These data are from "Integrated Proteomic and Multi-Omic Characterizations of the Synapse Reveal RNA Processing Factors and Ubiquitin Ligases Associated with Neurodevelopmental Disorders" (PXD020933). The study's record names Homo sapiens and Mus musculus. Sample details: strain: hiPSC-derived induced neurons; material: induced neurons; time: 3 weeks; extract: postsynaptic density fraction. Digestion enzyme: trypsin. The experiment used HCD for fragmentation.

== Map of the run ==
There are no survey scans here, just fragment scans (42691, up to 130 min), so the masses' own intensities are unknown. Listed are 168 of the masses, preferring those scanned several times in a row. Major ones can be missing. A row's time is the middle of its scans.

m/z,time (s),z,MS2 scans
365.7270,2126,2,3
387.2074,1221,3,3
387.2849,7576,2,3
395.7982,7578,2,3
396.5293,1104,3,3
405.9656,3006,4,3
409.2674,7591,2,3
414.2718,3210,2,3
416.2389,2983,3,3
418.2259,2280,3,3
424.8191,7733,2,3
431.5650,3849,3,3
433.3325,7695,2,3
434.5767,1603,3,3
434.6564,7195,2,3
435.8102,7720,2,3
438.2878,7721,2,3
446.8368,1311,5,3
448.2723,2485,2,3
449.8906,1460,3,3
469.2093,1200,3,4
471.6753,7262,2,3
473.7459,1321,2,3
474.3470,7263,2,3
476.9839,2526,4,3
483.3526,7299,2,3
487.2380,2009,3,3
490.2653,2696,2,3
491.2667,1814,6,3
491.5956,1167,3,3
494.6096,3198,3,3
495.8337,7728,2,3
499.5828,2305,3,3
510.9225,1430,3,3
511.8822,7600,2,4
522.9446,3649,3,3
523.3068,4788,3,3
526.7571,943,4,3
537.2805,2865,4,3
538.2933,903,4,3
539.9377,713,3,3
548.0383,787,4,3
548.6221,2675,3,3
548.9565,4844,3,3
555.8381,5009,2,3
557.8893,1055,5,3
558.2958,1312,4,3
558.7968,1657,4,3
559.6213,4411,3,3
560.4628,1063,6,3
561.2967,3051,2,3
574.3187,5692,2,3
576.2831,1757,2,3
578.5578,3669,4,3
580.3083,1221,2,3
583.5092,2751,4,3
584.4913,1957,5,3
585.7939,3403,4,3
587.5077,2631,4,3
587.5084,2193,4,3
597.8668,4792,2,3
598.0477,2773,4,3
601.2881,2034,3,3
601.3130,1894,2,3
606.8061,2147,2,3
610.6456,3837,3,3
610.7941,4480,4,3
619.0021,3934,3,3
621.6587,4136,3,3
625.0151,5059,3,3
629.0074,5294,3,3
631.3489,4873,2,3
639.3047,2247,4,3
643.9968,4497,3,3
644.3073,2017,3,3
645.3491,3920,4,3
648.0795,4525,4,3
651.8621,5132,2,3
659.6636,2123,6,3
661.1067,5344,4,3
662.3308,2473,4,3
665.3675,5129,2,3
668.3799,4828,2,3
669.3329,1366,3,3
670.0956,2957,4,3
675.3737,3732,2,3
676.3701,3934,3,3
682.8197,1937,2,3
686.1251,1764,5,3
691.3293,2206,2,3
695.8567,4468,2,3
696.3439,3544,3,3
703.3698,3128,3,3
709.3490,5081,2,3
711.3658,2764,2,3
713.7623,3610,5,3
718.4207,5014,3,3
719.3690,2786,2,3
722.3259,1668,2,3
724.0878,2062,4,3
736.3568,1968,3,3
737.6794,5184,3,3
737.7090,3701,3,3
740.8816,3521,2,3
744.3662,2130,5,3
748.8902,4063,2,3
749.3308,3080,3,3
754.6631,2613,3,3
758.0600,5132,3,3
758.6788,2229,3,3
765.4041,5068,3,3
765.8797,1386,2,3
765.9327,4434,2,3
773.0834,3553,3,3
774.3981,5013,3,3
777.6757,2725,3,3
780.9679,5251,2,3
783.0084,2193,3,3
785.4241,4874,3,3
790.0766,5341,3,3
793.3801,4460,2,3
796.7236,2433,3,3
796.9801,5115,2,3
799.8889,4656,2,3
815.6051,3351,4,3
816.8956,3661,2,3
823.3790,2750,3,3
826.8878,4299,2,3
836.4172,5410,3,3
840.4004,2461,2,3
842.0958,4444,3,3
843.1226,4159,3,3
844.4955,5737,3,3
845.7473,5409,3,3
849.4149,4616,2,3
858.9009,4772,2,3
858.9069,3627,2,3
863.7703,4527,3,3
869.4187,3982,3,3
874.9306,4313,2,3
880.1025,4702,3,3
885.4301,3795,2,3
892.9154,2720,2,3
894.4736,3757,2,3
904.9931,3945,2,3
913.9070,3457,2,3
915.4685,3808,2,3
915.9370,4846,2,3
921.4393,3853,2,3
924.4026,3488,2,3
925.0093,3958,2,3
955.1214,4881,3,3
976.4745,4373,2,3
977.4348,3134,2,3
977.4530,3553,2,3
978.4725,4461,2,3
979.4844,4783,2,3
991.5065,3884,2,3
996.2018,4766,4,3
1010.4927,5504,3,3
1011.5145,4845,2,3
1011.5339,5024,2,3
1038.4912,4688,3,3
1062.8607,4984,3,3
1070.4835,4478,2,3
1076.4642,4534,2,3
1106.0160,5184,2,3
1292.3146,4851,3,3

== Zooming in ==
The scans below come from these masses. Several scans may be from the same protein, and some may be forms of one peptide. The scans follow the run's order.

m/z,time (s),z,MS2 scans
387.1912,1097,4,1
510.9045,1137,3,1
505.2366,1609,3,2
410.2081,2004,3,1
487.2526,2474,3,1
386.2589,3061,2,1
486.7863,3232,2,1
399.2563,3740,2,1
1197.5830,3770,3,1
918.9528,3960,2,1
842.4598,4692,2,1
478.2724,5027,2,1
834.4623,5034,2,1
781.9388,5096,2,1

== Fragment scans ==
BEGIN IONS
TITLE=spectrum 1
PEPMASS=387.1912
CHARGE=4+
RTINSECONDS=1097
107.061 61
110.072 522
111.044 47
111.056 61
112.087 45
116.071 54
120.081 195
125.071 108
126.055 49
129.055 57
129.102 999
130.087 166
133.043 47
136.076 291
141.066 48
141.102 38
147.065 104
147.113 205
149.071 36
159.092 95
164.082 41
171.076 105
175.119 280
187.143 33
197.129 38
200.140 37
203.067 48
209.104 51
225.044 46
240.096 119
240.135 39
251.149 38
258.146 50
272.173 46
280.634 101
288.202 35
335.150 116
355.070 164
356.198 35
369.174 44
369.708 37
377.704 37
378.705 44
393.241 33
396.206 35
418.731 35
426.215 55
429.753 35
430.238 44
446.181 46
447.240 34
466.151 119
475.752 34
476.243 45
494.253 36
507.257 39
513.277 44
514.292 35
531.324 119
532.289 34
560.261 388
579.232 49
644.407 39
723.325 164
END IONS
Assigned peaks: y1 at 175.119 | y2 at 335.150 | y4 at 560.261 | y4^2+ at 280.634 | y5 at 723.325 | y6^2+ at 426.215 | y7^2+ at 475.752 | y8^2+ at 532.289 | y3-NH3 at 446.181 | b4-NH3 at 466.151 | b5-NH3 at 579.232 | a1 at 133.043 | immonium H at 110.072 | immonium R-NH3 at 112.087 | immonium Y at 136.076
Top hit: C(cam)AHNIVKYPQC(cam)R
Assignment confidence: very high, 99%
Alternative assignments: none in contention

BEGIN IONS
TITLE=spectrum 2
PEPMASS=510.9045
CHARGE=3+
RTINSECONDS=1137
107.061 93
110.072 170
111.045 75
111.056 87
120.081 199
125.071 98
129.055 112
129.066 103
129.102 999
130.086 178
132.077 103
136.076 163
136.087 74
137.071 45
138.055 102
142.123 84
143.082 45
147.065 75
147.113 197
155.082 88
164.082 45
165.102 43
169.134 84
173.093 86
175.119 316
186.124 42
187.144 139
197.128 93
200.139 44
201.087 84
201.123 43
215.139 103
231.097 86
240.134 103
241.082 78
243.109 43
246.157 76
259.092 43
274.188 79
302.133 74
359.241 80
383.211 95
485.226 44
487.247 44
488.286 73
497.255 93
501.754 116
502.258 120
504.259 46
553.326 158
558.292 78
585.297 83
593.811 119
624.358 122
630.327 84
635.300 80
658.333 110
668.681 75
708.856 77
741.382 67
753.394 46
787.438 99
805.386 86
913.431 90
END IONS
Assigned peaks: y1 at 175.119 | y2 at 246.157 | y3 at 383.211 | y5 at 553.326 | y6 at 624.358 | y7 at 753.394 | y8 at 913.431 | b2 at 243.109 | y11-H2O^2+ at 635.300 | immonium H at 110.072
Top hit: NQQVM(ox)C(cam)EAGLHAR selected as M+1
Assignment confidence: very high, 99%
Alternative assignments: none in contention

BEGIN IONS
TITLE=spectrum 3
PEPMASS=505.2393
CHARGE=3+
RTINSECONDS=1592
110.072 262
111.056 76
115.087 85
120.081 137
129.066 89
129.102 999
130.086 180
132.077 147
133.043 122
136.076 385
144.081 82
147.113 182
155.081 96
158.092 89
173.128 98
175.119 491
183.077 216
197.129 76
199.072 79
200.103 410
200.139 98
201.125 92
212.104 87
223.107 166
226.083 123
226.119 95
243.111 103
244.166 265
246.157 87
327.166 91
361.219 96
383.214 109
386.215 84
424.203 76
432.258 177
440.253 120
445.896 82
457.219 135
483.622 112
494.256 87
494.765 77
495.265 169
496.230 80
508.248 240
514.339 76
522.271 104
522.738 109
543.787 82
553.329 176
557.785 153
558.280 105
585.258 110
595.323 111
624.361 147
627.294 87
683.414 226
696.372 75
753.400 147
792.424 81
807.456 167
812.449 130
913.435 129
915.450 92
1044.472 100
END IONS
Assigned peaks: y1 at 175.119 | y2 at 246.157 | y3 at 383.214 | y5 at 553.329 | y6 at 624.361 | y7 at 753.400 | y8 at 913.435 | y8^2+ at 457.219 | y9 at 1044.472 | y9^2+ at 522.738 | b2 at 243.111 | y1-NH3 at 158.092 | y11-H2O^2+ at 627.294 | b2-NH3 at 226.083 | immonium H at 110.072 | immonium C(cam) at 133.043
Top hit: NQQVMC(cam)EAGLHAR
Assignment confidence: very high, 99%
Alternative assignments: none in contention

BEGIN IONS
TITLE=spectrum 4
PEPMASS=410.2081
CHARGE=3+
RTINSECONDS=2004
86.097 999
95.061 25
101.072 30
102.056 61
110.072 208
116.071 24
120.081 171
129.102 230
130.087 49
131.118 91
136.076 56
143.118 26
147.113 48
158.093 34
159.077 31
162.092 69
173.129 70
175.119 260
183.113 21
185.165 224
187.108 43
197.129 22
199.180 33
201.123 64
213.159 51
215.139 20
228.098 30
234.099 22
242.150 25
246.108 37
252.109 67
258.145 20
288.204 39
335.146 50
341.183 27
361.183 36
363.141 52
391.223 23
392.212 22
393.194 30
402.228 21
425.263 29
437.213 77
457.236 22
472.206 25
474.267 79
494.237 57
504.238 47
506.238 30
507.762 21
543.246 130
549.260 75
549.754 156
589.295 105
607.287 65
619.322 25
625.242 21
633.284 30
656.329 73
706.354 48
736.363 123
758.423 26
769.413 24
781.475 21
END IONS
Assigned peaks: y1 at 175.119 | y3 at 361.183 | y4 at 474.267 | y5 at 589.295 | y6 at 736.363 | y7^2+ at 437.213 | y9^2+ at 494.237 | b2 at 242.150 | y1-NH3 at 158.093 | y4-NH3 at 457.236 | y10-H2O^2+ at 549.260 | y10-NH3^2+ at 549.754 | internal GGH at 252.109 | immonium L/I at 86.097 | immonium Q at 101.072 | immonium H at 110.072 | immonium F at 120.081
Top hit: LQGGHFDLADR
Assignment confidence: very high, 99%
Alternative assignments: none in contention
Looks chimeric with: LVTGSLIAC(cam)HR, charge 3, m/z 409.56; its peaks: b2 at 213.159 | y3 at 472.206 | y4 at 543.246 | y5 at 656.329 | y6 at 769.413

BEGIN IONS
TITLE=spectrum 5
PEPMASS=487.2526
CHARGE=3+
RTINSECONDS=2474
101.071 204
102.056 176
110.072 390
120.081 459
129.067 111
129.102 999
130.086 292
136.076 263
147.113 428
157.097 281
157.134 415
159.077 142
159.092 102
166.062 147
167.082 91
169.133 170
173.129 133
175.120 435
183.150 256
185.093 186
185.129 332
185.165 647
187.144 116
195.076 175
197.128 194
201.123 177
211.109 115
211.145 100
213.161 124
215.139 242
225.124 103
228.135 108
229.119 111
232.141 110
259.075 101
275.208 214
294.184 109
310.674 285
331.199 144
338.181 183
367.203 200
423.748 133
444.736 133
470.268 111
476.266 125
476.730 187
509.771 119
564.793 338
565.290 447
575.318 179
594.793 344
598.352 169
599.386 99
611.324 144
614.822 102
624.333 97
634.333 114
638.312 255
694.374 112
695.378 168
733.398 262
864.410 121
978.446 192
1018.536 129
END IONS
Assigned peaks: y1 at 147.113 | y2 at 275.208 | y7 at 864.410 | y8 at 978.446 | y10^2+ at 594.793 | y11^2+ at 638.312 | b2 at 185.129 | y1-H2O at 129.102 | y1-NH3 at 130.086 | a2 at 157.134 | immonium W at 159.092
Top hit: LASPLNC(cam)GAWDKK
Assignment confidence: very high, 99%
Alternative assignments: none in contention

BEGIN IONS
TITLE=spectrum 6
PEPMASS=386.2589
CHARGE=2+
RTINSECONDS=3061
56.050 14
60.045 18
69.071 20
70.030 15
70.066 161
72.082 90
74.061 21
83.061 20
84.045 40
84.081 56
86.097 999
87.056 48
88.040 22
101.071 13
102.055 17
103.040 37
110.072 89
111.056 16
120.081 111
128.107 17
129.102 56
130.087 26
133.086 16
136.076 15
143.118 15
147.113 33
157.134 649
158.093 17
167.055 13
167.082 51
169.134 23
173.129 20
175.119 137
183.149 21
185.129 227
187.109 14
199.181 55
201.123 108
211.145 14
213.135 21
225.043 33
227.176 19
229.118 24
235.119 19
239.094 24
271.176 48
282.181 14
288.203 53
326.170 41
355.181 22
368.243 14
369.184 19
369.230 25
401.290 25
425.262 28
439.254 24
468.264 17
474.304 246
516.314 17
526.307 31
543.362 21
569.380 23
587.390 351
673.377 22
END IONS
Assigned peaks: y1 at 175.119 | y2 at 288.203 | y4 at 474.304 | y5 at 587.390 | b2 at 185.129 | y1-NH3 at 158.093 | y2-NH3 at 271.176 | y5-H2O at 569.380 | a2 at 157.134 | internal LS-CO at 173.129 | internal SV at 187.109 | internal LL-CO at 199.181 | internal LS at 201.123 | internal LL at 227.176 | immonium S at 60.045 | immonium V at 72.082 | immonium L/I at 86.097
Top hit: ALLSVLR
Assignment confidence: moderate, 80%
Alternative assignments: none in contention

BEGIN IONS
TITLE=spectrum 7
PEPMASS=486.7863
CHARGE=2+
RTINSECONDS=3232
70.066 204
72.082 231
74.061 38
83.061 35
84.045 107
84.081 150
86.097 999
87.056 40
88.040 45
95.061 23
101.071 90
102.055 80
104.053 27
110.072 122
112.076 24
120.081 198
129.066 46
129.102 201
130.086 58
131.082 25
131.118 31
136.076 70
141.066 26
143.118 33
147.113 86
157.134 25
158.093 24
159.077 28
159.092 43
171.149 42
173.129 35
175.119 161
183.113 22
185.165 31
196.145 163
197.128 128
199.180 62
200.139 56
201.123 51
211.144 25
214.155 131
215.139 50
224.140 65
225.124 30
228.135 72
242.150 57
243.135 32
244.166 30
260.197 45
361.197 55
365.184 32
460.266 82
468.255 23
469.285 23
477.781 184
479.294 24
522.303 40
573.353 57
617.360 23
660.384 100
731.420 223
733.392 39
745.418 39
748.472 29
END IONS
Assigned peaks: y1 at 175.119 | y2 at 361.197 | y3 at 460.266 | y4 at 573.353 | y5 at 660.384 | y6 at 731.420 | b2 at 242.150 | y1-NH3 at 158.093 | b2-H2O at 224.140 | b2-NH3 at 225.124 | a1 at 101.071 | a2 at 214.155 | prec-H2O^2+ at 477.781 | internal AS-CO at 131.082 | internal AS-H2O at 141.066 | internal AS at 159.077 | internal SL-CO at 173.129 | internal SL-H2O at 183.113 | internal SL at 201.123 | immonium V at 72.082 | immonium Q-NH3 at 84.045 | immonium L/I at 86.097 | immonium W at 159.092
Top hit: QIASLVWR
Assignment confidence: very high, 99%
Alternative assignments: none in contention

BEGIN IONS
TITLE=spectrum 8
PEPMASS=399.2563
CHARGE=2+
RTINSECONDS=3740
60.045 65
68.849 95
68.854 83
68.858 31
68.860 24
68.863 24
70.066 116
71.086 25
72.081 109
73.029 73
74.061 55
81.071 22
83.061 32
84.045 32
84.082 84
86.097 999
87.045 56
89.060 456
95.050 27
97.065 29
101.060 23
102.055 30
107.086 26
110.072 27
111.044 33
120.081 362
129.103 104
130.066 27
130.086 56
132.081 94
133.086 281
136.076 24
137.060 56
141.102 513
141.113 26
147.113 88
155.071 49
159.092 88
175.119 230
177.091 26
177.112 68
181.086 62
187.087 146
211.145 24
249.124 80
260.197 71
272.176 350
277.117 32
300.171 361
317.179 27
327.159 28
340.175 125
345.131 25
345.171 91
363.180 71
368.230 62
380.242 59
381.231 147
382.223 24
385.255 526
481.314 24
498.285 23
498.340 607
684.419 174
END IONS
Assigned peaks: y1 at 175.119 | y3 at 385.255 | y4 at 498.340 | b3 at 300.171 | y3-NH3 at 368.230 | y4-NH3 at 481.314 | a3 at 272.176 | internal LP at 211.145 | immonium P at 70.066 | immonium K-NH3 at 84.082 | immonium L/I at 86.097
Top hit: KGNLPIR
Assignment confidence: low, 60%
Alternative assignments: none in contention

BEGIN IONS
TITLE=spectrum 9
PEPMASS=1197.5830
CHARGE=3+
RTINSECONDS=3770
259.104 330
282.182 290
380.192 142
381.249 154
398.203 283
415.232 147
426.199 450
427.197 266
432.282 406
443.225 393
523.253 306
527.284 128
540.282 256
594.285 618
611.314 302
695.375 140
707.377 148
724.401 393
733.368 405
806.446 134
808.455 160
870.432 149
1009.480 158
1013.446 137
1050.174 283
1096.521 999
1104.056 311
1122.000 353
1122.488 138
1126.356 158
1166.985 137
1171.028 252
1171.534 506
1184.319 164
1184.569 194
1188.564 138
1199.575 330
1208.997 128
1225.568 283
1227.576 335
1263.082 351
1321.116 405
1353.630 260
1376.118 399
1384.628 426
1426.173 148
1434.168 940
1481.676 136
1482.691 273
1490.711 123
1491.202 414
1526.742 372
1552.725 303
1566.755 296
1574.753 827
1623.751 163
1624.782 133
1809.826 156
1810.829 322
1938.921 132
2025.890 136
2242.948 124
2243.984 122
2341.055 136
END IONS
Assigned peaks: y4 at 432.282 | y7 at 733.368 | y8 at 870.432 | y10 at 1096.521 | y11 at 1225.568 | y12 at 1353.630 | y13 at 1481.676 | y14 at 1552.725 | y15 at 1623.751 | y17 at 1809.826 | y19 at 2025.890 | y19^2+ at 1013.446 | y22 at 2341.055 | y22^2+ at 1171.028 | y23^2+ at 1227.576 | y24^2+ at 1263.082 | y26^2+ at 1384.628 | y27^2+ at 1434.168 | y28^2+ at 1490.711 | y30^2+ at 1574.753 | b5 at 443.225 | b6 at 540.282 | b7 at 611.314 | b8 at 724.401 | y26-NH3^2+ at 1376.118 | b5-NH3 at 426.199 | b6-NH3 at 523.253 | b7-NH3 at 594.285 | b8-NH3 at 707.377 | b9-NH3 at 806.446 | a5 at 415.232 | internal SGN at 259.104 | internal PAI at 282.182 | internal PAIV at 381.249 | y22^2+ 13C at 1171.534 | y28^2+ 13C at 1491.202 | y17 13C at 1810.829
Top hit: LASGNPAIVQDAIVESSEGEAAQQEPEHGEDTIAK
Assignment confidence: high, 90%
Alternative assignments: none in contention

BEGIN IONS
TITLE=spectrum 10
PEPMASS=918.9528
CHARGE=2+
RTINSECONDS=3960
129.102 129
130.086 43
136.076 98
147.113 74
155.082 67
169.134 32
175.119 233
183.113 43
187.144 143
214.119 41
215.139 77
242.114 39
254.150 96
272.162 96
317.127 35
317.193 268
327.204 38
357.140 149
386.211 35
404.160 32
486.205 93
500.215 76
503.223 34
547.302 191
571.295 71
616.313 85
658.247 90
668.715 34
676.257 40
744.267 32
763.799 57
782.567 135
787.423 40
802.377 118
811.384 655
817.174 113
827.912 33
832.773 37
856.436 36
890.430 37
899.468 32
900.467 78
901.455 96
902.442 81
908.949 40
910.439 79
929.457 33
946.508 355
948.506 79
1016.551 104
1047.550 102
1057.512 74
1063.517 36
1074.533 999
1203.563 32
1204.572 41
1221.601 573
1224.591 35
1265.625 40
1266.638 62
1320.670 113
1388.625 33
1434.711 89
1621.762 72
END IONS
Assigned peaks: y1 at 175.119 | y4 at 547.302 | y9 at 1074.533 | y10 at 1221.601 | y11 at 1320.670 | y12 at 1434.711 | b3 at 272.162 | b6 at 616.313 | y9-NH3 at 1057.512 | y10-NH3 at 1204.572 | b2-H2O at 183.113 | b3-H2O at 254.150 | b5-NH3 at 500.215 | b9-H2O at 929.457 | prec-NH3^2+ at 910.439 | internal NV at 214.119 | internal AMN at 317.127 | internal SAMN at 404.160
Top hit: ISAMNVFPSNTQPFQR
Assignment confidence: high, 90%
Alternative assignments: none in contention

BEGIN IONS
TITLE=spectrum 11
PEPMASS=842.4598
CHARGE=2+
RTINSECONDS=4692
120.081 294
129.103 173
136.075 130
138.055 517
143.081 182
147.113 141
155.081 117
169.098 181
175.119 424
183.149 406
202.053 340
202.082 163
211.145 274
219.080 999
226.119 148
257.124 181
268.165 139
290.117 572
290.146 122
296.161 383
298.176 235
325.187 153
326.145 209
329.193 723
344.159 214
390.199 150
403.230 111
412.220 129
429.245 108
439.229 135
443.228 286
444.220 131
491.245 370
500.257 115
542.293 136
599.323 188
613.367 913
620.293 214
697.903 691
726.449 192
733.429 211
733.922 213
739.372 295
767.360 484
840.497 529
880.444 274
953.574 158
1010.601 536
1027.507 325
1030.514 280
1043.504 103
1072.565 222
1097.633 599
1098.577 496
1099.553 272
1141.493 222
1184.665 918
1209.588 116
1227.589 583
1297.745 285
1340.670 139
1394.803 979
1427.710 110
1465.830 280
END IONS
Assigned peaks: y1 at 175.119 | y2 at 290.146 | y3 at 403.230 | y5 at 613.367 | y6 at 726.449 | y7 at 840.497 | y8 at 953.574 | y9 at 1010.601 | y10 at 1097.633 | y11 at 1184.665 | y12 at 1297.745 | y13 at 1394.803 | y13^2+ at 697.903 | y14 at 1465.830 | y14^2+ at 733.429 | b2 at 219.080 | b3 at 290.117 | b5 at 500.257 | b2-CH4SO at 155.081 | b3-CH4SO at 226.119 | internal AP at 169.098 | internal PL-CO at 183.149 | internal PL at 211.145 | internal PLS at 298.176 | internal NLP at 325.187
Top hit: AM(ox)APLSSGINLPLLDR
Assignment confidence: very high, 99%
Alternative assignments: none in contention
Looks chimeric with: AANSLEAFIFETQDK, charge 2, m/z 842.42; its peaks: b2 at 143.081 | y1 at 147.113 | b3 at 257.124 | b4 at 344.159 | y3 at 390.199 | y4 at 491.245 | y5 at 620.293 | y6 at 767.360 | y7 at 880.444 | y8 at 1027.507 | y10 at 1227.589 | y11 at 1340.670 | y12 at 1427.710

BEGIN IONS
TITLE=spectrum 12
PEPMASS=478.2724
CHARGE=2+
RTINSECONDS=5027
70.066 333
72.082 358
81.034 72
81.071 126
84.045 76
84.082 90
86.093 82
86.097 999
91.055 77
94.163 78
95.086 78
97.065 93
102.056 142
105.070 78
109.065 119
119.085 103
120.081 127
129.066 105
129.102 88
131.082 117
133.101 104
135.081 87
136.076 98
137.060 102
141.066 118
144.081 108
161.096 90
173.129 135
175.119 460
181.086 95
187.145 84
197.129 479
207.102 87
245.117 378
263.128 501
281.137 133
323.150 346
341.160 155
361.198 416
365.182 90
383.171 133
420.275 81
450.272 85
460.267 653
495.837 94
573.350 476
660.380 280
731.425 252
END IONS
Relative to scan 7, this peptide measures about 17.03 Da lighter. Shared peaks include that scan's y1, y2, y3, y4, y5 and y6.
Assigned peaks: y1 at 175.119 | y2 at 361.198 | y3 at 460.267 | y4 at 573.350 | y5 at 660.380 | y6 at 731.425 | b4-H2O at 365.182 | a1 at 84.045 | a2 at 197.129 | immonium V at 72.082 | immonium L/I at 86.097
Top hit: (pyro)-QIASLVWR
Assignment confidence: very high, 99%
Alternative assignments: none in contention

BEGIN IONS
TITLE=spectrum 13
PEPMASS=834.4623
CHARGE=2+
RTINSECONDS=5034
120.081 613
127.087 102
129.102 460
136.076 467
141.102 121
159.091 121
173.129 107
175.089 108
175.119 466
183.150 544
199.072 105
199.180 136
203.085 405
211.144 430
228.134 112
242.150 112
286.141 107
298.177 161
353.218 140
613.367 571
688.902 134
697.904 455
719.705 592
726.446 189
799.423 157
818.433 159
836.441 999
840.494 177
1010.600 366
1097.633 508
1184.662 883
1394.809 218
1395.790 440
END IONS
Against scan 11, this peptide measures about 15.99 Da lighter. The peaks in common include scan 11's y5, y6, y7, y9, y10, y11, y13 and y13^2+. Moved by the same mass: that scan's b2 to 203.085.
Assigned peaks: y1 at 175.119 | y5 at 613.367 | y6 at 726.446 | y7 at 840.494 | y9 at 1010.600 | y10 at 1097.633 | y11 at 1184.662 | y13 at 1394.809 | y13^2+ at 697.904 | b2 at 203.085 | y13-H2O^2+ at 688.902 | a2 at 175.089 | internal PL-CO at 183.150 | internal PL at 211.144 | internal IN at 228.134 | internal PLS at 298.177
Top hit: AMAPLSSGINLPLLDR
Assignment confidence: very high, 99%
Alternative assignments: none in contention

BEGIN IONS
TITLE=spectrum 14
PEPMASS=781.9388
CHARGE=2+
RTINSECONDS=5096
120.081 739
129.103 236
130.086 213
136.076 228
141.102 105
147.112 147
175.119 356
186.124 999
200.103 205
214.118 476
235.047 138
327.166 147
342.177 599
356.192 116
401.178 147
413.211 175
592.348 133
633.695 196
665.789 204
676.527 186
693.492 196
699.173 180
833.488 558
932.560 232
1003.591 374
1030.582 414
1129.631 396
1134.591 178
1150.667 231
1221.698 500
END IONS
Assigned peaks: y1 at 147.112 | y5 at 592.348 | y7 at 833.488 | y8 at 932.560 | y9 at 1003.591 | y10 at 1150.667 | y11 at 1221.698 | b2 at 214.118 | b3 at 342.177 | b4 at 413.211 | y1-H2O at 129.103 | y1-NH3 at 130.086 | a2 at 186.124 | internal QA at 200.103 | internal LQN at 356.192 | immonium F at 120.081
Top hit: NVQAFAVLQNAFLK
Assignment confidence: very high, 99%
Alternative assignments: none in contention

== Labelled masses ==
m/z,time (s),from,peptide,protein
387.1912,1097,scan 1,C(cam)AHNIVKYPQC(cam)R,WDFY3
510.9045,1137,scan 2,NQQVM(ox)C(cam)EAGLHAR selected as M+1,WDFY3
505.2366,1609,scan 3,NQQVMC(cam)EAGLHAR,WDFY3
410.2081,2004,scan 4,LQGGHFDLADR,WDFY3
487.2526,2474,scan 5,LASPLNC(cam)GAWDKK,WDFY3
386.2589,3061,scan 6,ALLSVLR (uncertain),"WDFY3 (or a close relative), if the peptide is right"
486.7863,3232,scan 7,QIASLVWR,WDFY3
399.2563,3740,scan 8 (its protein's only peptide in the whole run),KGNLPIR (uncertain),"DUSP7, if the peptide is right (rests on one peptide)"
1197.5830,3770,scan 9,LASGNPAIVQDAIVESSEGEAAQQEPEHGEDTIAK,WDFY3
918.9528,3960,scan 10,ISAMNVFPSNTQPFQR,WDFY3
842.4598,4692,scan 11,AM(ox)APLSSGINLPLLDR,EPHB2
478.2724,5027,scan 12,(pyro)-QIASLVWR,WDFY3
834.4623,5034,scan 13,AMAPLSSGINLPLLDR,EPHB2
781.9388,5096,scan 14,NVQAFAVLQNAFLK,WDFY3

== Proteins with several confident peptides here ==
- Scans 1, 2, 3, 4, 5, 7, 9, 10, 12 and 14: 8 peptides of WD repeat and FYVE domain-containing protein 3 (WDFY3, Q8IZQ1). These scans cover residues 380-393, 575-586, 731-746, 891-903, 946-958, 1257-1264, 2444-2478 and 2813-2823 of its 3526 residues. Scan 6 may belong here too.